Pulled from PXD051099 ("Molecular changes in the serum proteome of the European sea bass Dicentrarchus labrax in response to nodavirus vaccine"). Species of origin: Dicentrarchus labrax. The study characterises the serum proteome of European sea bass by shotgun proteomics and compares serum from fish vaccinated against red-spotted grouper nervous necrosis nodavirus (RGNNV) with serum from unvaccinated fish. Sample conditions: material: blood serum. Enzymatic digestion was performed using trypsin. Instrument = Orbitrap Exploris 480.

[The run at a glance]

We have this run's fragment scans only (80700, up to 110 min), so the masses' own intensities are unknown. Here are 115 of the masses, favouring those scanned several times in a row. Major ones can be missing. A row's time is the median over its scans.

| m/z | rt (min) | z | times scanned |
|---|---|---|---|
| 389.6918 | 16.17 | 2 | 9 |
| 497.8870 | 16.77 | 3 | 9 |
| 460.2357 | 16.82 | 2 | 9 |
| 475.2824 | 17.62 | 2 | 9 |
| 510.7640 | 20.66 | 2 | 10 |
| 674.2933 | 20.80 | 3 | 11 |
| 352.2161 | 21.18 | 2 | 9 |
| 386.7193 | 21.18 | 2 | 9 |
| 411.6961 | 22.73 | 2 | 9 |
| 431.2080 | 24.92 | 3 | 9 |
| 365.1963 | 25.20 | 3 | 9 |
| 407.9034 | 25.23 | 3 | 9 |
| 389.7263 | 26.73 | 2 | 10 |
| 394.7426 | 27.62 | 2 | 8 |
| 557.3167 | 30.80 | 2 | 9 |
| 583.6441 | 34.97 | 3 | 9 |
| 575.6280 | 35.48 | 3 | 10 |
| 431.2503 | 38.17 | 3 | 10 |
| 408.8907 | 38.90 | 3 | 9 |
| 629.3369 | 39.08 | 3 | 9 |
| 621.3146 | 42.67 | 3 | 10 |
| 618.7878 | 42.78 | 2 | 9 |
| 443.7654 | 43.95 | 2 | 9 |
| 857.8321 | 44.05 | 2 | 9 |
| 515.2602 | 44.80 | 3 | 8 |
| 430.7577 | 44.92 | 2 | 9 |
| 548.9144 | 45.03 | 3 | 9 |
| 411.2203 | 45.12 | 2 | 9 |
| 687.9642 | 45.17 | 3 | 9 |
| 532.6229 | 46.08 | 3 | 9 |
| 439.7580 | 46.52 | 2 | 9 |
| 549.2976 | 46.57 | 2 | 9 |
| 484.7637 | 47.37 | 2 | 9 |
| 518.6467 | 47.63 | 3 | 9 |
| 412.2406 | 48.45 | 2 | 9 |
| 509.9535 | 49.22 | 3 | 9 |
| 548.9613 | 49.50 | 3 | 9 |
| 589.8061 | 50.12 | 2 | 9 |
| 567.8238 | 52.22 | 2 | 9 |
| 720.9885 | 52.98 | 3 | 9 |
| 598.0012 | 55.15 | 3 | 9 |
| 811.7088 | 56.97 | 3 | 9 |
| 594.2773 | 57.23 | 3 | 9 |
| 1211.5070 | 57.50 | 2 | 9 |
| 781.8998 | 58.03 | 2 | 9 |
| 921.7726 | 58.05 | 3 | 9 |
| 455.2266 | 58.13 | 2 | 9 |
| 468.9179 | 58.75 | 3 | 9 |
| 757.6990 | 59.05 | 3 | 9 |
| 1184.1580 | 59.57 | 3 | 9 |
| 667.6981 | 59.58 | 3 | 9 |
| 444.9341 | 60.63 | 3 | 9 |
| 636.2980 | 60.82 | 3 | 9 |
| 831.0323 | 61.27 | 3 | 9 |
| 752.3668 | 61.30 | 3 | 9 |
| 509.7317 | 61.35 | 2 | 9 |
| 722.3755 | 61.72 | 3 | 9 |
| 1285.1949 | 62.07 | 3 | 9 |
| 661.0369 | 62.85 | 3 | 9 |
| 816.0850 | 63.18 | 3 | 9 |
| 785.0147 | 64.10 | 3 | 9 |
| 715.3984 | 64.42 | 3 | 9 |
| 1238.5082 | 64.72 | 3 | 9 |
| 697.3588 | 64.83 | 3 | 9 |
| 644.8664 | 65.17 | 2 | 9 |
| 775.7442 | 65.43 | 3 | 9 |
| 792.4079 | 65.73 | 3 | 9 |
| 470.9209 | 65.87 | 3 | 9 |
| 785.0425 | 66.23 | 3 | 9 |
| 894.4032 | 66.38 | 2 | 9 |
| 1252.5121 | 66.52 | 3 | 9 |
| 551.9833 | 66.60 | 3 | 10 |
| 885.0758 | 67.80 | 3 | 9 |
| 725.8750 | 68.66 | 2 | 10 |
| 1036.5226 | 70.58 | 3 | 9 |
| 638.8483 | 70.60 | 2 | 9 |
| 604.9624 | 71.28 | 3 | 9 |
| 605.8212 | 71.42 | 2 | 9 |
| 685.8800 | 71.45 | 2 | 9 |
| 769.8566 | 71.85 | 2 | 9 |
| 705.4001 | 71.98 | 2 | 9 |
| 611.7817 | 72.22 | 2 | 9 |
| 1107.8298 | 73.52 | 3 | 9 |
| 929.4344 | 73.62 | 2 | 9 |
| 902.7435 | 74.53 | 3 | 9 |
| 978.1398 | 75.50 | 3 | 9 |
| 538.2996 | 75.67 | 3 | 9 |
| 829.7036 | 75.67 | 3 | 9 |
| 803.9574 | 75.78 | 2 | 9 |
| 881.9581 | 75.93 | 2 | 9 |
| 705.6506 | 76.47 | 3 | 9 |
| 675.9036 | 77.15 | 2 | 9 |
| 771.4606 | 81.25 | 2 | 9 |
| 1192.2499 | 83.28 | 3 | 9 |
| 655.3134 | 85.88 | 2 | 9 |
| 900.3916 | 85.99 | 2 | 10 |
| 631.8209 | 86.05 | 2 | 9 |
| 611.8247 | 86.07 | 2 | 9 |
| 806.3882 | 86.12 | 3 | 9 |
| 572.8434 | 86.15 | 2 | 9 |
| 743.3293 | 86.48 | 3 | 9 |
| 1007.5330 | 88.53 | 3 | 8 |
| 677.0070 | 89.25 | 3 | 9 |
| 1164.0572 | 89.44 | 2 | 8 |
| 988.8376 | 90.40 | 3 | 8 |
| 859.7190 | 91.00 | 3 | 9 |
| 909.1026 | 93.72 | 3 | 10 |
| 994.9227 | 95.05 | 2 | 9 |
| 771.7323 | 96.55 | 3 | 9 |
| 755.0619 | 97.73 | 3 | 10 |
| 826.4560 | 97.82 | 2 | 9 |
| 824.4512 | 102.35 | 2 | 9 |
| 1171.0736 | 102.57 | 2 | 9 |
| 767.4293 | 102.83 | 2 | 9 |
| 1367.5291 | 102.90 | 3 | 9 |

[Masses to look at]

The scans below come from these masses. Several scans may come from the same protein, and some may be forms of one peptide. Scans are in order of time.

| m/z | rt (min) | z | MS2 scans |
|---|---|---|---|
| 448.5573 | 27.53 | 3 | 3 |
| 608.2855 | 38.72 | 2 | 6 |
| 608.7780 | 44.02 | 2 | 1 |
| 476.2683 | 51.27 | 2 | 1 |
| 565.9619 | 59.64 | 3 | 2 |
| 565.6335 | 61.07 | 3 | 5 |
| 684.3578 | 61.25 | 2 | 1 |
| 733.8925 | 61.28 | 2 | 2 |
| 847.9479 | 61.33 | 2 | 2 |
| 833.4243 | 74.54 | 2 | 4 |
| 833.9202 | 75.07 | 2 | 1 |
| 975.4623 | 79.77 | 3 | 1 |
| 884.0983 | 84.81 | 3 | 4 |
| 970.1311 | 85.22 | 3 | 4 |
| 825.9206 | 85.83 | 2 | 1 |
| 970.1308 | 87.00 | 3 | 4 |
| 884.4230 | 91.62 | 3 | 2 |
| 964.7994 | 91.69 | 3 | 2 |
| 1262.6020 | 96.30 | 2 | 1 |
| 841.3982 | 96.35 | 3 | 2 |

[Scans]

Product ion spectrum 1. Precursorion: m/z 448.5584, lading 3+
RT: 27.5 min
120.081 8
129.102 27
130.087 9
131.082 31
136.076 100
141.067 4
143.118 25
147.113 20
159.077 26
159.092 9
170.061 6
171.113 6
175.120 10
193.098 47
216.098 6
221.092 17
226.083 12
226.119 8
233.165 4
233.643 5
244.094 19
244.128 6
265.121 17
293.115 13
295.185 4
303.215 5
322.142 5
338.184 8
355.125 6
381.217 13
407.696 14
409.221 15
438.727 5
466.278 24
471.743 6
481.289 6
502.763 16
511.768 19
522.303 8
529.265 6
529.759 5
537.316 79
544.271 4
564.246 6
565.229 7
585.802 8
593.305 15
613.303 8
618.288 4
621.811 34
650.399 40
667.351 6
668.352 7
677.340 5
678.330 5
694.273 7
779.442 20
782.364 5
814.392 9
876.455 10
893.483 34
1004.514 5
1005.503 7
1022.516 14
Call: TGYENELAYRK
Conf.: 0.99
Protein: Complement C3 (LOC127354389, A0A8C4HN87)
Fragment annotation:
y(1)-H2O+	129.102
y(1)-NH3+	130.087
a(2)+	131.082
immonium Y	136.076
b(2)-H2O+	141.067
y(1)+	147.113
b(2)+	159.077
internal-GY-CO	193.098
internal-EN-CO	216.098
internal-GY	221.092
internal-EN-H2O	226.083
y(3)++	233.643
internal-EN	244.094
internal-YE-CO	265.121
internal-YE	293.115
y(2)+	303.215
b(3)+	322.142
y(6)-H2O++	381.217
y(3)+	466.278
y(8)-H2O++	502.763
y(8)++	511.768
y(4)+	537.316
b(5)+	565.229
y(9)++	593.305
y(10)-NH3++	613.303
y(10)++	621.811
y(5)+	650.399
b(6)+	694.273
y(6)+	779.442
y(7)-NH3+	876.455
y(7)+	893.483
y(8)-H2O+	1004.514
y(8)-NH3+	1005.503

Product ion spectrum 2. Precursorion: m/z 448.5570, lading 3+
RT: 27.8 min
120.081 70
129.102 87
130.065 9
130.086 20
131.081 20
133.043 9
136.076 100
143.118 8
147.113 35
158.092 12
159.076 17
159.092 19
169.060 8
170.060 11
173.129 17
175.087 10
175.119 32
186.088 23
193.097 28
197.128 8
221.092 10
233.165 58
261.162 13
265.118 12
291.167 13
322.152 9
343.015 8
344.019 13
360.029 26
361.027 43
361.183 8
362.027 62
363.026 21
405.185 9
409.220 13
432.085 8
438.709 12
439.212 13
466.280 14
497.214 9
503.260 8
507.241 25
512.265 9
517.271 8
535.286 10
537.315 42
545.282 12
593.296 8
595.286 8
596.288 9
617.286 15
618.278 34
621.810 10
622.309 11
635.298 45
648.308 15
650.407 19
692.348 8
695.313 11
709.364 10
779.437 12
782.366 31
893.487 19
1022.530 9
The same precursor as scan 1 and at about the same time. Shared peaks include scan 1's y(1)+, y(3)+, y(4)+, y(5)+, y(6)+, y(7)+, y(9)++ and y(10)++.
Call: TGYENELAYRK
Conf.: 0.99
Protein: Complement C3 (LOC127354389, A0A8C4HN87)
Fragment annotation:
y(1)-H2O+	129.102
y(1)-NH3+	130.086
a(2)+	131.081
immonium Y	136.076
y(1)+	147.113
b(2)+	159.076
y(3)+	466.280
y(8)-NH3++	503.260
y(4)+	537.315
y(9)++	593.296
y(10)++	621.810
y(10)++ 13C	622.309
y(5)+	650.407
y(6)+	779.437
y(7)+	893.487
y(8)+	1022.530

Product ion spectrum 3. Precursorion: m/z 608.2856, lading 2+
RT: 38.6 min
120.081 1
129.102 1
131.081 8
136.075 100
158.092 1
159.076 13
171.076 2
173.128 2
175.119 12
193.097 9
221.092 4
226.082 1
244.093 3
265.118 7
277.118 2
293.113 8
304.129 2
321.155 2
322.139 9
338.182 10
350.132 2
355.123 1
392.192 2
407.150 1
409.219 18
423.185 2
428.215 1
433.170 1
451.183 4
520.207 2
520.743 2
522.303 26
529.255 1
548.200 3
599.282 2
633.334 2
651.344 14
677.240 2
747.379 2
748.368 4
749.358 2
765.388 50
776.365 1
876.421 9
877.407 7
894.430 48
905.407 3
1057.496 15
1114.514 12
Against scan 2, the neutral mass is about 128.09 Da lighter. Shared peaks include scan 2's b(2)+. Shifted by that mass: scan 2's y(3)+ to 338.182 (y(2)+ here), y(4)+ to 409.219 (y(3)+ here), y(5)+ to 522.303 (y(4)+ here), y(6)+ to 651.344 (y(5)+ here), y(7)+ to 765.388 (y(6)+ here).
Call: TGYENELAYR
Conf.: 0.99
Protein: Complement C3 (LOC127354389, A0A8C4HN87)
Fragment annotation:
a(2)+	131.081
immonium Y	136.075
y(1)-NH3+	158.092
b(2)+	159.076
y(1)+	175.119
internal-GY-CO	193.097
internal-GY	221.092
internal-EN-H2O	226.082
internal-EN	244.093
internal-YE-CO	265.118
internal-YE	293.113
b(3)-H2O+	304.129
y(2)-NH3+	321.155
b(3)+	322.139
y(2)+	338.182
internal-GYE	350.132
y(3)-NH3+	392.192
y(3)+	409.219
a(4)+	423.185
internal-NELA	428.215
b(4)-H2O+	433.170
b(4)+	451.183
y(4)+	522.303
y(8)++	529.255
b(5)-NH3+	548.200
precursor-H2O++	599.282
y(5)-H2O+	633.334
y(5)+	651.344
b(6)-NH3+	677.240
y(6)-H2O+	747.379
y(6)-NH3+	748.368
y(6)+	765.388
y(7)-H2O+	876.421
y(7)-NH3+	877.407
y(7)+	894.430
y(8)+	1057.496
y(9)+	1114.514

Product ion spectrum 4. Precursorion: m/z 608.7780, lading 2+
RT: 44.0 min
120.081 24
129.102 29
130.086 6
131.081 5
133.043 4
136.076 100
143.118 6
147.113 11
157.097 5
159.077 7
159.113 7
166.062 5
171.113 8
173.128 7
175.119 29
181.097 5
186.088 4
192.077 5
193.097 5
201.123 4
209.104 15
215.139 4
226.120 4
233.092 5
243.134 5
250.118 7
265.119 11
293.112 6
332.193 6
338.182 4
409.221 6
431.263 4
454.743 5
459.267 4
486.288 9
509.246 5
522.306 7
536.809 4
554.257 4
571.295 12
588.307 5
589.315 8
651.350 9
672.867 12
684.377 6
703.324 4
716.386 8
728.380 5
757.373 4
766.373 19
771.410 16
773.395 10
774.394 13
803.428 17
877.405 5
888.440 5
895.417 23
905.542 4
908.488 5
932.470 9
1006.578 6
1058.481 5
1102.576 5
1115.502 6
Relative to scan 3, the neutral mass is about 0.98 Da heavier. Shared peaks include that scan's b(2)+, y(1)+, y(2)+, y(3)+, y(4)+ and y(5)+. Shifted by that mass: that scan's y(6)+ to 766.373, y(7)+ to 895.417, y(8)+ to 1058.481, y(9)+ to 1115.502.
Call: TGYEN[Deamidated]ELAYR
Conf.: 0.99
Protein: Complement C3 (LOC127354389, A0A8C4HN87)
Fragment annotation:
a(2)+	131.081
immonium Y	136.076
b(2)+	159.077
y(1)+	175.119
y(2)+	338.182
y(3)+	409.221
y(4)+	522.306
y(5)+	651.350
y(6)+	766.373
y(7)-H2O+	877.405
y(7)+	895.417
y(8)+	1058.481
y(9)+	1115.502

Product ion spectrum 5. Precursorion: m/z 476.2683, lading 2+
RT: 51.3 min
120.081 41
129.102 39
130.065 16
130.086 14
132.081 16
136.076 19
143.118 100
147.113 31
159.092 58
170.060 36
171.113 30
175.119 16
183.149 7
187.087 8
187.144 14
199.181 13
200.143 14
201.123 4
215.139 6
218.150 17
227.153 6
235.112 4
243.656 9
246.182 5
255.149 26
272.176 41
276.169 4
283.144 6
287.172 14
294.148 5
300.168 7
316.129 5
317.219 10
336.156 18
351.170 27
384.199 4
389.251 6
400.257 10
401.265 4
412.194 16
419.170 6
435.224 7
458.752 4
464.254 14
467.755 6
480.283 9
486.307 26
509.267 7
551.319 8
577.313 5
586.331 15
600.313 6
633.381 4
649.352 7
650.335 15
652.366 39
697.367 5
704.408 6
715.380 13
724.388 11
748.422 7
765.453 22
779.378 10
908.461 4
Call: WLTAYVAK
Conf.: 0.99
Protein: Complement C3 (LOC127354389, A0A8C4HN87)
Fragment annotation:
y(1)-H2O+	129.102
y(1)-NH3+	130.086
immonium Y	136.076
y(1)+	147.113
immonium W	159.092
y(2)-NH3+	201.123
y(2)+	218.150
a(2)+	272.176
b(2)+	300.168
y(3)+	317.219
internal-TAY	336.156
internal-TAYV	435.224
precursor-NH3++	467.755
y(4)+	480.283
y(5)+	551.319
y(6)+	652.366
y(7)-NH3+	748.422
y(7)+	765.453

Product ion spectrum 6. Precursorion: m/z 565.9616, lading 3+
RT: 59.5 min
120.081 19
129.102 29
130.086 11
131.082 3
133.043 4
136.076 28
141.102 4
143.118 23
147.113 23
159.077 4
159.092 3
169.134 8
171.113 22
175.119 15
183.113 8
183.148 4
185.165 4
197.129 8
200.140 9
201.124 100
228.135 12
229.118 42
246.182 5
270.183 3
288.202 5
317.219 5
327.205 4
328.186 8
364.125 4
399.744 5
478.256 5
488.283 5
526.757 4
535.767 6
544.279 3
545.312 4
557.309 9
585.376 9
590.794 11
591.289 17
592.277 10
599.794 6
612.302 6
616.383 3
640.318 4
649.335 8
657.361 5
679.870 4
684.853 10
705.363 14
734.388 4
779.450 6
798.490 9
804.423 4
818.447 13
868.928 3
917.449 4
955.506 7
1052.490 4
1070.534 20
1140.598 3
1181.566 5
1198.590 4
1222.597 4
Call: DLVAVQN[Deamidated]HIIC[Carbamidomethyl]DAVK
Conf.: 0.99
Protein: Complement C3 (LOC127354389, A0A8C4HN87)
Fragment annotation:
y(1)-H2O+	129.102
y(1)-NH3+	130.086
immonium C(cam)	133.043
internal-VA-CO	143.118
y(1)+	147.113
internal-VA	171.113
internal-VQ-CO	200.140
a(2)+	201.124
internal-VQ	228.135
b(2)+	229.118
y(2)+	246.182
internal-VAV	270.183
y(3)+	317.219
b(3)+	328.186
y(8)++	478.256
y(9)++	535.767
y(10)-H2O++	590.794
y(10)-NH3++	591.289
y(5)+	592.277
y(10)++	599.794
y(11)++	649.335
y(12)++	684.853
y(6)+	705.363
y(13)++	734.388
y(7)+	818.447
y(8)+	955.506
y(9)+	1070.534
y(10)-NH3+	1181.566
y(10)+	1198.590

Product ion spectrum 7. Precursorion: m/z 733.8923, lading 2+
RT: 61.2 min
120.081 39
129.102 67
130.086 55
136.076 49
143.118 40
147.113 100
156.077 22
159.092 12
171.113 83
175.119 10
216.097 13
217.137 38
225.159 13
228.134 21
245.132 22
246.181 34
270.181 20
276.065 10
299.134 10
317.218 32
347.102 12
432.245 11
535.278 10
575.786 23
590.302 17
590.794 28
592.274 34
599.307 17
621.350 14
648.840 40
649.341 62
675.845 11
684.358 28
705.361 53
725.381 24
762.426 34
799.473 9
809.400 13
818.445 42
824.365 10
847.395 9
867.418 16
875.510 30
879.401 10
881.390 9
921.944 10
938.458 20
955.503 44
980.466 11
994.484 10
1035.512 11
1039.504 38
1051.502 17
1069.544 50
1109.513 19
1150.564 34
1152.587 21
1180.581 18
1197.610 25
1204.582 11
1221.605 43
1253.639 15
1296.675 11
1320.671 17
Against scan 6, this peptide measures about 229.09 Da lighter. Shared peaks include that scan's y(1)+, y(2)+, y(3)+, y(5)+, y(6)+, y(7)+ and y(8)+.
Call: VAVQNHIIC[Carbamidomethyl]DAVK
Conf.: 0.99
Protein: Complement C3 (LOC127354389, A0A8C4HN87)
Fragment annotation:
y(1)-H2O+	129.102
y(1)-NH3+	130.086
a(2)+	143.118
y(1)+	147.113
b(2)+	171.113
internal-VQ	228.134
y(2)+	246.181
b(3)+	270.181
internal-C[Carbamidomethyl]D	276.065
y(3)+	317.218
internal-C[Carbamidomethyl]DA	347.102
y(4)+	432.245
y(9)++	535.278
b(10)++	575.786
y(10)-H2O++	590.302
y(10)-NH3++	590.794
y(5)+	592.274
y(10)++	599.307
a(6)+	621.350
y(11)++	648.840
b(6)+	649.341
y(12)-NH3++	675.845
y(12)++	684.358
y(6)+	705.361
precursor-NH3++	725.381
b(7)+	762.426
y(7)+	818.445
b(8)+	875.510
y(8)+	955.503
y(9)+	1069.544
b(10)+	1150.564
y(10)-NH3+	1180.581
y(10)+	1197.610
b(11)-NH3+	1204.582
b(11)+	1221.605
y(11)+	1296.675
b(12)+	1320.671

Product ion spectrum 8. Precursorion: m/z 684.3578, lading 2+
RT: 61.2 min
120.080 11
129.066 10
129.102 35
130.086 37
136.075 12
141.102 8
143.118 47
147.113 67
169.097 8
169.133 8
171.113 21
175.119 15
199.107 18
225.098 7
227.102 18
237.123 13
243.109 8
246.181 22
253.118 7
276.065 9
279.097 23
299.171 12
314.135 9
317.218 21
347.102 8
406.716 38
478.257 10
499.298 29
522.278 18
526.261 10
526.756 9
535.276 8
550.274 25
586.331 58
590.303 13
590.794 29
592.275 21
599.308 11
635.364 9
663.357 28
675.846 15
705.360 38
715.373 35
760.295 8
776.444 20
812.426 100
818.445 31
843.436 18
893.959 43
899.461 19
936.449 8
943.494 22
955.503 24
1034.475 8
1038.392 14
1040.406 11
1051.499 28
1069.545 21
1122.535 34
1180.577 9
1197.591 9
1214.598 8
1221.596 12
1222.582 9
Relative to scan 7, the neutral mass is about 99.07 Da lighter. The peaks in common include scan 7's y(3)+, y(5)+, y(6)+, y(7)+, y(8)+, y(9)+, y(9)++ and y(10)++. Shifted by that mass: scan 7's b(3)+ to 171.113 (b(2)+ here), b(6)+ to 550.274 (b(5)+ here), b(7)+ to 663.357 (b(6)+ here), b(8)+ to 776.444 (b(7)+ here), b(10)+ to 1051.499 (b(9)+ here).
Call: AVQNHIIC[Carbamidomethyl]DAVK
Conf.: 0.99
Protein: Complement C3 (LOC127354389, A0A8C4HN87)
Fragment annotation:
y(1)-H2O+	129.102
y(1)-NH3+	130.086
a(2)+	143.118
y(1)+	147.113
b(2)+	171.113
internal-QN	243.109
y(2)+	246.181
internal-C[Carbamidomethyl]D	276.065
b(3)+	299.171
y(3)+	317.218
internal-C[Carbamidomethyl]DA	347.102
y(8)++	478.257
a(5)+	522.278
y(9)++	535.276
b(5)+	550.274
y(10)-H2O++	590.303
y(10)-NH3++	590.794
y(5)+	592.275
y(10)++	599.308
a(6)+	635.364
b(6)+	663.357
precursor-NH3++	675.846
y(6)+	705.360
b(7)+	776.444
y(7)+	818.445
y(8)+	955.503
b(9)-NH3+	1034.475
b(9)+	1051.499
y(9)+	1069.545
b(10)+	1122.535
y(10)-NH3+	1180.577
b(11)+	1221.596

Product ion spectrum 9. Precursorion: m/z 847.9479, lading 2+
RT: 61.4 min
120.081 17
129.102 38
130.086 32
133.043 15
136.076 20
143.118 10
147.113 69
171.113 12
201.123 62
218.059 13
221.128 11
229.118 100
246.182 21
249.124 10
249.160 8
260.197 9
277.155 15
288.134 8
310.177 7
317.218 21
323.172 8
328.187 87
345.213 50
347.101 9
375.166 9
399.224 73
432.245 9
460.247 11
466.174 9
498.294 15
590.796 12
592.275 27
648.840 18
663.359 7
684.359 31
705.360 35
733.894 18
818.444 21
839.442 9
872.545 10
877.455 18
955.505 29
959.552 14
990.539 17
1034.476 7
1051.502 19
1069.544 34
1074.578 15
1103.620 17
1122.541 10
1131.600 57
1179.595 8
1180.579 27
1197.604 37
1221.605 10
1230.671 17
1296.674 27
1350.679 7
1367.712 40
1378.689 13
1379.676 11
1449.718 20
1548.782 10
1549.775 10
Relative to scan 6, this peptide measures about 0.98 Da lighter. Recurring here: scan 6's b(3)+, y(1)+, y(2)+, y(3)+, y(5)+, y(6)+, y(7)+ and y(8)+. Shifted by that mass, divided by the ion's charge: scan 6's y(9)+ to 1069.544, y(10)+ to 1197.604, y(11)++ to 648.840, y(12)++ to 684.359, y(13)++ to 733.894.
Call: DLVAVQNHIIC[Carbamidomethyl]DAVK
Conf.: 0.99
Protein: Complement C3 (LOC127354389, A0A8C4HN87)
Fragment annotation:
y(1)-H2O+	129.102
y(1)-NH3+	130.086
immonium C(cam)	133.043
internal-VA-CO	143.118
y(1)+	147.113
internal-VA	171.113
a(2)+	201.123
b(2)+	229.118
y(2)+	246.182
b(3)-H2O+	310.177
y(3)+	317.218
b(3)+	328.187
internal-C[Carbamidomethyl]DA	347.101
b(4)+	399.224
y(4)+	432.245
b(5)+	498.294
y(10)-NH3++	590.796
y(5)+	592.275
y(11)++	648.840
y(12)++	684.359
y(6)+	705.360
y(13)++	733.894
y(7)+	818.444
precursor-NH3++	839.442
b(8)+	877.455
y(8)+	955.505
b(9)+	990.539
y(9)+	1069.544
b(10)+	1103.620
y(10)-H2O+	1179.595
y(10)-NH3+	1180.579
y(10)+	1197.604
y(11)+	1296.674
y(12)-NH3+	1350.679
y(12)+	1367.712
b(12)+	1378.689
b(13)+	1449.718
b(14)+	1548.782
b(14)+ 13C	1549.775
Probable co-eluting peptide: FTGC[Carbamidomethyl]VGDSGSLNAAVLK [z=2] - b(2)+ 249.124, y(2)+ 260.197, b(4)+ 466.174, y(10)+ 959.552, y(11)+ 1074.578, y(12)+ 1131.600, y(13)+ 1230.671

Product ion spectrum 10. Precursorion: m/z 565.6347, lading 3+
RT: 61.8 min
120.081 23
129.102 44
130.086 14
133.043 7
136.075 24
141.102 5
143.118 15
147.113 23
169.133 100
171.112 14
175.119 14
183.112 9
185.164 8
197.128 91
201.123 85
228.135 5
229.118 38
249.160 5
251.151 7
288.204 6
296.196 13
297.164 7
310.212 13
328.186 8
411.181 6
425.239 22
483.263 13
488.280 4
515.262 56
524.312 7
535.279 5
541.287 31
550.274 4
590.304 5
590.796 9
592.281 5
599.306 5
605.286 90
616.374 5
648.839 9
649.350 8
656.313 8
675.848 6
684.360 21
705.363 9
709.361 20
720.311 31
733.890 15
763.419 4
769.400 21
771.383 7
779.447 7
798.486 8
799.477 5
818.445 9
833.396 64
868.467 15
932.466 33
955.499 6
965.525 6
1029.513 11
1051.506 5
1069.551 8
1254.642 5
The same neutral mass as scan 9, in a different charge state and at about the same time. Recurring here: that scan's y(5)+, y(6)+, y(7)+, y(8)+, y(9)+, y(11)++, y(12)++ and y(13)++.
Call: DLVAVQNHIIC[Carbamidomethyl]DAVK
Conf.: 0.99
Protein: Complement C3 (LOC127354389, A0A8C4HN87)
Fragment annotation:
y(1)-H2O+	129.102
y(1)-NH3+	130.086
immonium C(cam)	133.043
y(1)+	147.113
a(2)+	201.123
b(2)+	229.118
b(3)+	328.186
y(9)++	535.279
y(10)-H2O++	590.304
y(10)-NH3++	590.796
y(5)+	592.281
y(10)++	599.306
y(11)++	648.839
y(12)-NH3++	675.848
y(12)++	684.360
y(6)+	705.363
y(13)++	733.890
y(7)+	818.445
y(8)+	955.499
y(9)+	1069.551
Probable co-eluting peptide: VPVLDPM[Oxidation]WR [z=2] - y(1)+ 175.119, b(2)+ 197.128, b(3)+ 296.196, y(4)+ 605.286, y(5)+ 720.311, y(6)+ 833.396, y(7)+ 932.466, y(8)+ 1029.513

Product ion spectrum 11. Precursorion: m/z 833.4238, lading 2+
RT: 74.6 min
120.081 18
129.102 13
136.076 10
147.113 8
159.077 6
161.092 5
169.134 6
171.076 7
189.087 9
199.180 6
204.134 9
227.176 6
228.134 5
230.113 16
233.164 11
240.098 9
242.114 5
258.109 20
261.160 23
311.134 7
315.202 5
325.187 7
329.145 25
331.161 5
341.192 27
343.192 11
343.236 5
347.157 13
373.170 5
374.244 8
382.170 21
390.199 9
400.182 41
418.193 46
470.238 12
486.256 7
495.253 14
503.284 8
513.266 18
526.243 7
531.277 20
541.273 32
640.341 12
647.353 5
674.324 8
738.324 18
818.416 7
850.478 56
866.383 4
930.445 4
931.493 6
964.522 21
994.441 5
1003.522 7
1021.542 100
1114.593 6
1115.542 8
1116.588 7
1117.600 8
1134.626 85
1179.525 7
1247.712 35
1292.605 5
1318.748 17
Call: FLILNAQQPDGM[Oxidation]FR
Conf.: 0.90
Protein: Complement C3 (LOC127354389, A0A8C4HN87)
Fragment annotation:
immonium F	120.081
a(2)+	233.164
b(2)+	261.160
b(3)+	374.244
y(4)+	526.243
y(6)-CH4SO+	674.324
y(6)+	738.324
y(7)+	866.383
y(8)-CH4SO+	930.445
y(8)+	994.441
y(10)+	1179.525
y(11)+	1292.605

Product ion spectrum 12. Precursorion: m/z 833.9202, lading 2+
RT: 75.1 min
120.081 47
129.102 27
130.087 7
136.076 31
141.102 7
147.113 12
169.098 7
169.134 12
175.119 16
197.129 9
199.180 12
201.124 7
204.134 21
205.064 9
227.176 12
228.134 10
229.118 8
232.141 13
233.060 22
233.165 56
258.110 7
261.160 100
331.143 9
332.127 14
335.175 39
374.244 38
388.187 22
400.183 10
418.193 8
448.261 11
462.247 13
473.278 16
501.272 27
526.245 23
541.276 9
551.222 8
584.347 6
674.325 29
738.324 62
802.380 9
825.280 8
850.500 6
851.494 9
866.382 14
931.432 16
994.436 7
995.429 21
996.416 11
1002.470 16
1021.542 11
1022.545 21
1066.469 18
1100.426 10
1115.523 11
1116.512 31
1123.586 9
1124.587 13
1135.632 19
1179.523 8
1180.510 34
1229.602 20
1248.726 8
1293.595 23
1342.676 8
Against scan 11, this peptide measures about 0.99 Da heavier. The peaks in common include that scan's b(2)+, b(3)+, y(4)+, y(6)+ and y(7)+. Moved by the same mass: that scan's y(8)+ to 995.429, y(10)+ to 1180.510, y(11)+ to 1293.595.
Call: FLILNAQ[Deamidated]QPDGM[Oxidation]FR
Conf.: 0.95
Protein: Complement C3 (LOC127354389, A0A8C4HN87)
Fragment annotation:
immonium F	120.081
y(1)+	175.119
internal-LI-CO	199.180
internal-GM[Oxidation]	205.064
internal-LI	227.176
internal-LN	228.134
a(2)+	233.165
internal-Q[Deamidated]Q	258.110
b(2)+	261.160
b(3)+	374.244
y(4)-CH4SO+	462.247
y(4)+	526.245
b(5)-NH3+	584.347
y(6)-CH4SO+	674.325
y(6)+	738.324
y(7)-CH4SO+	802.380
y(7)+	866.382
y(8)-CH4SO+	931.432
y(8)+	995.429
y(9)-CH4SO+	1002.470
y(9)+	1066.469
y(10)-CH4SO+	1116.512
b(10)-H2O+	1123.586
b(10)-H2O+ 13C	1124.587
y(10)+	1180.510
y(11)+	1293.595
y(12)-CH4SO+	1342.676

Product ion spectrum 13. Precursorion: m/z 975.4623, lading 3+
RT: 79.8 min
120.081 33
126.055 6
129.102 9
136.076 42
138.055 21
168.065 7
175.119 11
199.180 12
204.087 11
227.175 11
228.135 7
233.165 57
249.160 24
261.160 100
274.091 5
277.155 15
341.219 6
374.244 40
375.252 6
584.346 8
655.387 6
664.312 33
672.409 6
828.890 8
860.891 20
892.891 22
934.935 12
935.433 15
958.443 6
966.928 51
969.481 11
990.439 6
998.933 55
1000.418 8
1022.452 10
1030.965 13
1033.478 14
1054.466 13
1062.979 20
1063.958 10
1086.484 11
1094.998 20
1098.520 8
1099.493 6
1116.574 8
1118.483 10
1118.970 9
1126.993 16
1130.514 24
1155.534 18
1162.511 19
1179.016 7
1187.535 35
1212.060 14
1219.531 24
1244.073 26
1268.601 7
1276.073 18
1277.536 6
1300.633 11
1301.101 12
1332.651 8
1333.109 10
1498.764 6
Relative to scan 12, this peptide measures about 1257.54 Da heavier. Recurring here: scan 12's b(2)+, b(3)+ and y(1)+.
Call: FLILNAQQPDGM[Oxidation]FREDGYVFSSAM[Oxidation]R
Conf.: 0.90
Protein: Complement C3 (LOC127354389, A0A8C4HN87)
Fragment annotation:
immonium F	120.081
immonium Y	136.076
y(1)+	175.119
internal-LI-CO	199.180
internal-LI	227.175
internal-LN	228.135
a(2)+	233.165
b(2)+	261.160
internal-ILN	341.219
b(3)+	374.244
b(5)-NH3+	584.346
b(6)-NH3+	655.387
b(6)+	672.409
y(15)-CH4SO++	860.891
y(15)++	892.891
y(8)-H2O+	958.443
y(17)-CH4SO++	966.928
y(9)-CH4SO+	969.481
y(17)++	998.933
y(9)+	1033.478
y(19)-CH4SO++	1094.998
y(19)-NH3++	1118.483
y(19)++	1126.993
y(20)-CH4SO++	1130.514
y(20)++	1162.511
y(21)-CH4SO++	1187.535
y(21)++	1219.531
y(22)-CH4SO++	1244.073
y(22)++	1276.073
y(11)+	1277.536

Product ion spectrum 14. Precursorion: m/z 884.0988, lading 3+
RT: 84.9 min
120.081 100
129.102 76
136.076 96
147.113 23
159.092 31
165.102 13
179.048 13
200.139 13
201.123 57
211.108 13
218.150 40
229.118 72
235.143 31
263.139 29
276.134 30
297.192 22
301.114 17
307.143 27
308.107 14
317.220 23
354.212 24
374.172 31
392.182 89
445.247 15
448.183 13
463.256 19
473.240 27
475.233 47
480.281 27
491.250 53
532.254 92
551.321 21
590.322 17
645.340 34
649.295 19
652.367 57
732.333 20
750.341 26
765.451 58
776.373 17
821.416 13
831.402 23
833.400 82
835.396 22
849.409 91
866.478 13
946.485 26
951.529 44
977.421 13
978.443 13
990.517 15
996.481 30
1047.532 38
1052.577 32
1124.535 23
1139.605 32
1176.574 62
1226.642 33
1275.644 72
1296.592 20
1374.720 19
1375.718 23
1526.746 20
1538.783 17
Compared with scan 5, this peptide measures about 1698.75 Da heavier. The peaks in common include scan 5's y(1)+, y(2)+, y(3)+, y(4)+, y(5)+, y(6)+ and y(7)+.
Call: KNDGSFTVFQGDQSSTWLTAYVAK
Conf.: 0.99
Protein: Complement C3 (LOC127354389, A0A8C4HN87)
Fragment annotation:
immonium F	120.081
y(1)-H2O+	129.102
immonium Y	136.076
y(1)+	147.113
immonium W	159.092
y(2)-H2O+	200.139
y(2)-NH3+	201.123
y(2)+	218.150
internal-YV-CO	235.143
internal-YV	263.139
internal-FQ	276.134
internal-QGD	301.114
y(3)+	317.220
internal-FQGD	448.183
y(4)-NH3+	463.256
y(4)+	480.281
y(5)+	551.321
b(6)+	649.295
y(6)+	652.367
b(7)-H2O+	732.333
b(7)+	750.341
y(7)+	765.451
a(8)+	821.416
b(8)-H2O+	831.402
b(8)+	849.409
y(8)+	951.529
b(9)+	996.481
y(9)+	1052.577
b(10)+	1124.535
y(10)+	1139.605
y(11)+	1226.642
b(12)+	1296.592
y(14)+	1526.746
Probable co-eluting peptide: EVYVVETLGMIGPAKC[Carbamidomethyl] [z=2] - y(1)+ 179.048, b(2)+ 229.118, y(2)+ 307.143, b(3)+ 392.182, y(4)+ 475.233, b(4)+ 491.250, y(5)+ 532.254, b(5)+ 590.322, y(6)+ 645.340, y(8)+ 833.400, y(9)+ 946.485, b(9)+ 990.517, y(10)+ 1047.532, y(11)+ 1176.574, y(12)+ 1275.644, y(13)+ 1374.720

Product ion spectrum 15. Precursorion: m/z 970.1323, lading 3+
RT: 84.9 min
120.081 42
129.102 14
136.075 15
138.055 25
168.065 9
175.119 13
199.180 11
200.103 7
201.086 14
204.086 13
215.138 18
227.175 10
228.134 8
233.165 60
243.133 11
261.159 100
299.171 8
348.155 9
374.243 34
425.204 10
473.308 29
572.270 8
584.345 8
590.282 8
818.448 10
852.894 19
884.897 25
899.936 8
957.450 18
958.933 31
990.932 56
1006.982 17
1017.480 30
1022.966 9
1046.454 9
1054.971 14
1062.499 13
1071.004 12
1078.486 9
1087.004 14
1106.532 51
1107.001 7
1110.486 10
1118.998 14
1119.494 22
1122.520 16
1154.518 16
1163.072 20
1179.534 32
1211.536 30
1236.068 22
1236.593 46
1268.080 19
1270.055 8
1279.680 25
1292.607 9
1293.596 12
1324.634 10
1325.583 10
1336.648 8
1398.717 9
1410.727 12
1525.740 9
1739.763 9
Compared with scan 13, this peptide measures about 15.99 Da lighter. Shared peaks include scan 13's b(2)+, b(3)+ and y(1)+. Moved by the same mass, divided by the ion's charge: scan 13's y(9)+ to 1017.480, y(15)++ to 884.897, y(17)++ to 990.932, y(19)++ to 1118.998, y(20)++ to 1154.518.
Call: FLILNAQQPDGM[Oxidation]FREDGYVFSSAMR
Conf.: 0.85
Alternatives: none of these - 0.15
Protein: Complement C3 (LOC127354389, A0A8C4HN87)
Fragment annotation:
immonium F	120.081
immonium Y	136.075
y(1)+	175.119
internal-LI-CO	199.180
internal-AQ	200.103
internal-LI	227.175
internal-LN	228.134
a(2)+	233.165
b(2)+	261.159
internal-LNA	299.171
b(3)+	374.243
b(5)-NH3+	584.345
y(15)-CH4SO++	852.894
y(15)++	884.897
y(17)-CH4SO++	958.933
y(17)++	990.932
y(9)+	1017.480
y(18)-CH4SO++	1022.966
y(18)-NH3++	1046.454
y(18)++	1054.971
y(19)-CH4SO++	1087.004
y(19)-NH3++	1110.486
y(19)++	1118.998
y(19)++ 13C	1119.494
y(20)-CH4SO++	1122.520
y(20)++	1154.518
y(21)-CH4SO++	1179.534
y(21)++	1211.536
y(22)++	1268.080
b(23)-NH3++	1293.596
y(23)++	1324.634

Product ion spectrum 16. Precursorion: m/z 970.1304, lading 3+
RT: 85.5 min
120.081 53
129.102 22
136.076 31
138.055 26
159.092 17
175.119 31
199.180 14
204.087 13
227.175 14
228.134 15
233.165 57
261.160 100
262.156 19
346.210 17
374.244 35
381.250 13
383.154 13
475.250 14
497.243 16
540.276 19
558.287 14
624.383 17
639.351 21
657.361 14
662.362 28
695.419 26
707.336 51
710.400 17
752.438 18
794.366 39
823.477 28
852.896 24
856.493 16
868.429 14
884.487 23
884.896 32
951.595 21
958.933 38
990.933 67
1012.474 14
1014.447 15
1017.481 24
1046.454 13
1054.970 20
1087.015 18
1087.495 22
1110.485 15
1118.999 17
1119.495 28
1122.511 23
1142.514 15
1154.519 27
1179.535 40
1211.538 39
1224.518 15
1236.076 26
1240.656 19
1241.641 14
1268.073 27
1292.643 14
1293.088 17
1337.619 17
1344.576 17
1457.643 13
The same precursor as scan 15. The peaks in common include that scan's y(9)+, y(15)++, y(17)++, y(18)++, y(19)++, y(20)++, y(21)++ and y(22)++.
Call: FLILNAQQPDGM[Oxidation]FREDGYVFSSAMR
Conf.: 0.85
Alternatives: none of these - 0.15
Protein: Complement C3 (LOC127354389, A0A8C4HN87)
Fragment annotation:
immonium F	120.081
immonium Y	136.076
y(1)+	175.119
a(2)+	233.165
b(2)+	261.160
b(3)+	374.244
internal-YVFS	497.243
y(15)-CH4SO++	852.896
y(15)++	884.896
y(17)-CH4SO++	958.933
y(17)++	990.933
y(9)+	1017.481
y(18)-NH3++	1046.454
y(18)++	1054.970
y(19)-NH3++	1110.485
y(19)++	1118.999
y(19)++ 13C	1119.495
y(20)-CH4SO++	1122.511
y(20)++	1154.519
y(21)-CH4SO++	1179.535
y(21)++	1211.538
y(22)-CH4SO++	1236.076
y(22)++	1268.073

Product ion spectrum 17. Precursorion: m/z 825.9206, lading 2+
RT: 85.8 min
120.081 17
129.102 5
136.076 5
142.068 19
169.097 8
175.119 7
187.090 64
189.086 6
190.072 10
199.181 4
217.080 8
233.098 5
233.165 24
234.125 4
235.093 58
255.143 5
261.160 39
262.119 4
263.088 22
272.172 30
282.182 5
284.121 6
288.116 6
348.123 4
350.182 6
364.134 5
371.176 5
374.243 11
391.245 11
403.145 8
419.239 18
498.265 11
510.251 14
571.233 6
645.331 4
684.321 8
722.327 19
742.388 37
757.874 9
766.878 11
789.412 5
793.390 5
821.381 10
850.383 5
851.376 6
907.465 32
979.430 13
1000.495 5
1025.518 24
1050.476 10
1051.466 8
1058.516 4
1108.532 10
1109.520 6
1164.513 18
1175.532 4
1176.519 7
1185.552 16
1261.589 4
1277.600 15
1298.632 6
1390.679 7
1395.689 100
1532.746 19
Against scan 12, the neutral mass is about 16.00 Da lighter. Shared peaks include that scan's b(2)+, b(3)+ and y(1)+. Shifted by that mass: scan 12's y(4)+ to 510.251, y(6)+ to 722.327, y(8)+ to 979.430, y(9)+ to 1050.476, y(10)+ to 1164.513.
Call: FLILNAQQ[Deamidated]PDGMFR
Conf.: 0.55
Alternatives: FLILNAQ[Deamidated]QPDGMFR - 0.45
Protein: Complement C3 (LOC127354389, A0A8C4HN87)
Fragment annotation for the leading candidate:
immonium F	120.081
y(1)+	175.119
a(2)+	233.165
b(2)+	261.160
b(3)+	374.243
y(4)+	510.251
y(6)+	722.327
y(7)+	851.376
y(8)+	979.430
y(9)+	1050.476
y(10)+	1164.513
y(11)+	1277.600
y(12)+	1390.679

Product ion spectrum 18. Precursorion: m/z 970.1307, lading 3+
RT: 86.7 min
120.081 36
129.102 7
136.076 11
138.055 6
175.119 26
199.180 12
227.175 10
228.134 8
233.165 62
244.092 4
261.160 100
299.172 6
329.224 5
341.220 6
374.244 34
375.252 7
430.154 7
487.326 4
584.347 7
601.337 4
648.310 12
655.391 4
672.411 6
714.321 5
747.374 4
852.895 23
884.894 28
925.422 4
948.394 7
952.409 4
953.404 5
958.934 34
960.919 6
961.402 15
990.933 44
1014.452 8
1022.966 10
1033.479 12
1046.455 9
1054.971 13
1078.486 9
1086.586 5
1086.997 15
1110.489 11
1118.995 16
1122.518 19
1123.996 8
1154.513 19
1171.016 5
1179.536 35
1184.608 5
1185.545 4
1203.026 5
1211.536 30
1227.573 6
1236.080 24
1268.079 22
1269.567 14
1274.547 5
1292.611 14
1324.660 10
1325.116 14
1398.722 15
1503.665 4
Same precursor as scan 16. A modification may sit on another residue here, which would move the fragments between the two sites. Recurring here: scan 16's y(1)+, y(15)++, y(17)++, y(18)++, y(19)++, y(20)++, y(21)++ and y(22)++.
Call: FLILNAQQPDGMFREDGYVFSSAM[Oxidation]R
Conf.: 0.90
Protein: Complement C3 (LOC127354389, A0A8C4HN87)
Fragment annotation:
immonium F	120.081
immonium Y	136.076
y(1)+	175.119
internal-LI-CO	199.180
internal-LI	227.175
internal-LN	228.134
a(2)+	233.165
b(2)+	261.160
internal-LNA	299.172
internal-ILN	341.220
b(3)+	374.244
b(4)+	487.326
b(5)-NH3+	584.347
b(6)-NH3+	655.391
b(6)+	672.411
y(6)+	714.321
y(15)-CH4SO++	852.895
y(15)++	884.894
y(17)-CH4SO++	958.934
y(17)++	990.933
y(18)-CH4SO++	1022.966
y(9)+	1033.479
y(18)-NH3++	1046.455
y(18)++	1054.971
y(19)-CH4SO++	1086.997
y(19)-NH3++	1110.489
y(19)++	1118.995
y(20)-CH4SO++	1122.518
y(20)++	1154.513
y(21)-CH4SO++	1179.536
y(21)-NH3++	1203.026
y(21)++	1211.536
y(22)-CH4SO++	1236.080
y(22)++	1268.079

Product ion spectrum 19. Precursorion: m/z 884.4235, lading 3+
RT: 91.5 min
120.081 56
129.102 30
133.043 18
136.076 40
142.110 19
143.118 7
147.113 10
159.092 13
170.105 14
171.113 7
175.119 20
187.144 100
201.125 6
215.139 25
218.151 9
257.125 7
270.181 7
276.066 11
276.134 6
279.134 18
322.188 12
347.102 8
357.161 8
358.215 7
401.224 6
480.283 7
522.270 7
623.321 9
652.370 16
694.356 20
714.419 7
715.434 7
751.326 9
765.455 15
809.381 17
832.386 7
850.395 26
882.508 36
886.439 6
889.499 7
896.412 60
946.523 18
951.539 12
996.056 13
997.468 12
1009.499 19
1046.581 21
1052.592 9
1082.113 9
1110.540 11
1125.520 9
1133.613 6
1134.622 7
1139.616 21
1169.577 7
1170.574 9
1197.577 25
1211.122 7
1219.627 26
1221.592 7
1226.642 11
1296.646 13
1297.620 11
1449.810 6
Compared with scan 14, this peptide measures about 0.97 Da heavier. Recurring here: scan 14's y(2)+, y(4)+, y(6)+, y(7)+, y(8)+, y(9)+, y(10)+ and y(11)+. Moved by the same mass: scan 14's b(7)+ to 751.326, b(8)+ to 850.395, b(9)+ to 997.468, b(10)+ to 1125.520.
Call: KN[Deamidated]DGSFTVFQGDQSSTWLTAYVAK
Conf.: 0.90
Protein: Complement C3 (LOC127354389, A0A8C4HN87)
Fragment annotation:
immonium F	120.081
y(1)-H2O+	129.102
immonium Y	136.076
y(1)+	147.113
immonium W	159.092
y(2)-NH3+	201.125
y(2)+	218.151
y(4)+	480.283
y(6)+	652.370
b(7)+	751.326
y(7)+	765.455
b(8)-H2O+	832.386
b(8)+	850.395
y(8)+	951.539
b(9)+	997.468
y(9)+	1052.592
b(10)+	1125.520
y(10)+	1139.616
y(11)+	1226.642

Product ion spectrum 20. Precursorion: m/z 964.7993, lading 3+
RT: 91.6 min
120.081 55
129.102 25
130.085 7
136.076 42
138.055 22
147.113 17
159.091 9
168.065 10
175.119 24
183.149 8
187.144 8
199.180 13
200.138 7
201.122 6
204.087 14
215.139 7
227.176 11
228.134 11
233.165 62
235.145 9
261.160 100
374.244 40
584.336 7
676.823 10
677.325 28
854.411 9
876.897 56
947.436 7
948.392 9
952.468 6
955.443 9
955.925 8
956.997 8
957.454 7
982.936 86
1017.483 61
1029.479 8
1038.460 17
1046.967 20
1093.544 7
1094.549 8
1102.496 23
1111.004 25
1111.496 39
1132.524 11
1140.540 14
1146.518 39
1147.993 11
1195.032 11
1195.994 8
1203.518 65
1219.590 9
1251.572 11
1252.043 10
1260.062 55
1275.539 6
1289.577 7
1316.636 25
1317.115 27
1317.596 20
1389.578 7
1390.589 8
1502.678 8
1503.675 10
Compared with scan 16, this peptide measures about 15.99 Da lighter. Shared peaks include scan 16's b(2)+, b(3)+, y(1)+ and y(9)+. Moved by the same mass, divided by the ion's charge: scan 16's y(15)++ to 876.897, y(17)++ to 982.936, y(18)++ to 1046.967, y(19)++ to 1111.004, y(20)++ to 1146.518.
Call: FLILNAQQPDGMFREDGYVFSSAMR
Conf.: 0.90
Protein: Complement C3 (LOC127354389, A0A8C4HN87)
Fragment annotation:
immonium F	120.081
immonium Y	136.076
y(1)+	175.119
internal-LI-CO	199.180
internal-LN-CO	200.138
internal-LI	227.176
internal-LN	228.134
a(2)+	233.165
b(2)+	261.160
b(3)+	374.244
y(15)++	876.897
y(17)++	982.936
y(9)+	1017.483
y(18)-NH3++	1038.460
y(18)++	1046.967
y(19)++	1111.004
y(20)++	1146.518
y(21)-NH3++	1195.032
y(22)-NH3++	1251.572

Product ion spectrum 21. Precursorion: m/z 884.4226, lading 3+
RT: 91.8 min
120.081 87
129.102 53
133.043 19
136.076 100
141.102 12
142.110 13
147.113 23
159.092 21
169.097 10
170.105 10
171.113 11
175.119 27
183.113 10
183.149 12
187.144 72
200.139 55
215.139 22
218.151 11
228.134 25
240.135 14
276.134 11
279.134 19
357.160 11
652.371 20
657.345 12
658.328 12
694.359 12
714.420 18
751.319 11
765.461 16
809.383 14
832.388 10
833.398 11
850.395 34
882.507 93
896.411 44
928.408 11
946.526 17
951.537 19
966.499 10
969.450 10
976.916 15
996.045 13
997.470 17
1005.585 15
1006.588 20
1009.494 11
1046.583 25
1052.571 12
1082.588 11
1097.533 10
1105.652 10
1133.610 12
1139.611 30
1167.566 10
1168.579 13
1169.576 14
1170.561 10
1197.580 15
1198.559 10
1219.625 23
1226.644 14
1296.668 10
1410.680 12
The same precursor as scan 19 and at about the same time. The peaks in common include that scan's y(1)+, y(2)+, y(6)+, y(7)+, y(8)+, y(9)+, y(10)+ and y(11)+.
Call: KN[Deamidated]DGSFTVFQGDQSSTWLTAYVAK
Conf.: 0.80
Alternatives: none of these - 0.20
Protein: Complement C3 (LOC127354389, A0A8C4HN87), if the peptide is right
Fragment annotation:
immonium F	120.081
y(1)-H2O+	129.102
immonium Y	136.076
y(1)+	147.113
immonium W	159.092
y(2)-H2O+	200.139
y(2)+	218.151
y(6)+	652.371
b(7)+	751.319
y(7)+	765.461
b(8)-H2O+	832.388
b(8)-H2O+ 13C	833.398
b(8)+	850.395
y(8)+	951.537
b(9)+	997.470
y(9)+	1052.571
y(10)+	1139.611
y(11)+	1226.644

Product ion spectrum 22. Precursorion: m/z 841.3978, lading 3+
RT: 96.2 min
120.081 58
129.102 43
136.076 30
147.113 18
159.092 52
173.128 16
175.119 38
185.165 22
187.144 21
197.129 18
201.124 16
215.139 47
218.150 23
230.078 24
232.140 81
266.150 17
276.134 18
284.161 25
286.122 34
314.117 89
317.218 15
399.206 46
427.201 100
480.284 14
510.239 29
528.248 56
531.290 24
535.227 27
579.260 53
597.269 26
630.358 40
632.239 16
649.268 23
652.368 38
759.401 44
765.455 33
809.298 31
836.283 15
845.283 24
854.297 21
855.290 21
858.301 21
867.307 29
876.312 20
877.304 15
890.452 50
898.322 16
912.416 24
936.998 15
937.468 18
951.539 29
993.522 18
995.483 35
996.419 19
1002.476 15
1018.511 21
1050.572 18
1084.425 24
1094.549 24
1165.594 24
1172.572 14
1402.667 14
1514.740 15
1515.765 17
Compared with scan 14, this peptide measures about 128.10 Da lighter. The peaks in common include that scan's y(1)+, y(2)+, y(3)+, y(4)+, y(6)+, y(7)+ and y(8)+.
Call: NDGSFTVFQGDQSSTWLTAYVAK
Conf.: 0.90
Protein: Complement C3 (LOC127354389, A0A8C4HN87)
Fragment annotation:
immonium F	120.081
y(1)-H2O+	129.102
immonium Y	136.076
y(1)+	147.113
immonium W	159.092
y(2)-NH3+	201.124
y(2)+	218.150
b(2)+	230.078
y(3)+	317.218
y(4)+	480.284
y(6)+	652.368
y(7)+	765.455
y(8)+	951.539

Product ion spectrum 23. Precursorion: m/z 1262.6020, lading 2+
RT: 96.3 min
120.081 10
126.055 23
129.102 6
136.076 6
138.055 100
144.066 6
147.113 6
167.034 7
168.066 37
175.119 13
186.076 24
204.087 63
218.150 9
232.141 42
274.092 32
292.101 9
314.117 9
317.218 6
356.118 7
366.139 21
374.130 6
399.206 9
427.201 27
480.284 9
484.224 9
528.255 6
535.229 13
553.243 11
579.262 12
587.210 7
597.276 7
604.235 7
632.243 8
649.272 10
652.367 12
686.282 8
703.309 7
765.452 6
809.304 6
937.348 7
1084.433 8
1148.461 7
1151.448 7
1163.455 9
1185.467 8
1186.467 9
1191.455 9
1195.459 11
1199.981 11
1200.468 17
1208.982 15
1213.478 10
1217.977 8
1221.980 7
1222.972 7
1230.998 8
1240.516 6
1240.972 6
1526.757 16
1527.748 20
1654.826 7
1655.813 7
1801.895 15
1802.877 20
Call: NDGSFTVFQGDQSSTWLTAYVAK via the M+2 peak
Conf.: 0.90
Protein: Complement C3 (LOC127354389, A0A8C4HN87)
Fragment annotation:
immonium F	120.081
y(1)-H2O+	129.102
immonium Y	136.076
y(1)+	147.113
y(2)+	218.150
y(3)+	317.218
b(4)-H2O+	356.118
b(4)+	374.130
y(4)+	480.284
b(6)-H2O+	604.235
y(6)+	652.367
b(7)-H2O+	703.309
y(7)+	765.452
b(11)-NH3+	1151.448
y(14)+	1526.757
y(14)+ 13C	1527.748
y(15)+	1654.826
y(16)+	1801.895

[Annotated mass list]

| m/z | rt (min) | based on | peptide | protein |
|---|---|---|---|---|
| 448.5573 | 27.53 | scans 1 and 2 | TGYENELAYRK | Complement C3 (A0A8C4HN87) |
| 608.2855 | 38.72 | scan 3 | TGYENELAYR | Complement C3 (A0A8C4HN87) |
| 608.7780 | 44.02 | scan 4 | TGYEN[Deamidated]ELAYR | Complement C3 (A0A8C4HN87) |
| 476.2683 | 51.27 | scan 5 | WLTAYVAK | Complement C3 (A0A8C4HN87) |
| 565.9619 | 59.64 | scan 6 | DLVAVQN[Deamidated]HIIC[Carbamidomethyl]DAVK | Complement C3 (A0A8C4HN87) |
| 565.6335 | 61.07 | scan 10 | DLVAVQNHIIC[Carbamidomethyl]DAVK | Complement C3 (A0A8C4HN87) |
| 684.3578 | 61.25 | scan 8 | AVQNHIIC[Carbamidomethyl]DAVK | Complement C3 (A0A8C4HN87) |
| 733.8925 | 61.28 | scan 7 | VAVQNHIIC[Carbamidomethyl]DAVK | Complement C3 (A0A8C4HN87) |
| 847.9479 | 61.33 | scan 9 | DLVAVQNHIIC[Carbamidomethyl]DAVK | Complement C3 (A0A8C4HN87) |
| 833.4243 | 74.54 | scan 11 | FLILNAQQPDGM[Oxidation]FR | Complement C3 (A0A8C4HN87) |
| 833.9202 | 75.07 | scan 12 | FLILNAQ[Deamidated]QPDGM[Oxidation]FR | Complement C3 (A0A8C4HN87) |
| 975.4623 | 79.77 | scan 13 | FLILNAQQPDGM[Oxidation]FREDGYVFSSAM[Oxidation]R | Complement C3 (A0A8C4HN87) |
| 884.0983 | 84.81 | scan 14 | KNDGSFTVFQGDQSSTWLTAYVAK | Complement C3 (A0A8C4HN87) |
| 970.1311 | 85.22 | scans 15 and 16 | FLILNAQQPDGM[Oxidation]FREDGYVFSSAMR | Complement C3 (A0A8C4HN87) |
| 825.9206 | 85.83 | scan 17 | FLILNAQQ[Deamidated]PDGMFR (site uncertain) | Complement C3 (A0A8C4HN87) |
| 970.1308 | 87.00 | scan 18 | FLILNAQQPDGMFREDGYVFSSAM[Oxidation]R | Complement C3 (A0A8C4HN87) |
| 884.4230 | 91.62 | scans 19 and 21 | KN[Deamidated]DGSFTVFQGDQSSTWLTAYVAK | Complement C3 (A0A8C4HN87) |
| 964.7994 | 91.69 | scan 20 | FLILNAQQPDGMFREDGYVFSSAMR | Complement C3 (A0A8C4HN87) |
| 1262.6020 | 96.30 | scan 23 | NDGSFTVFQGDQSSTWLTAYVAK via the M+2 peak | Complement C3 (A0A8C4HN87) |
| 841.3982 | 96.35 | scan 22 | NDGSFTVFQGDQSSTWLTAYVAK | Complement C3 (A0A8C4HN87) |

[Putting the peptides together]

- Scans 1, 2, 3, 4, 5, 6, 7, 8, 9, 10, 11, 12, 13, 14, 15, 16, 17, 18, 19, 20, 22 and 23: 10 peptides of Complement C3 (LOC127354389, A0A8C4HN87). These scans cover residues 1035-1068 and 1075-1114 of its 1641 residues. Scan 21 may belong here too.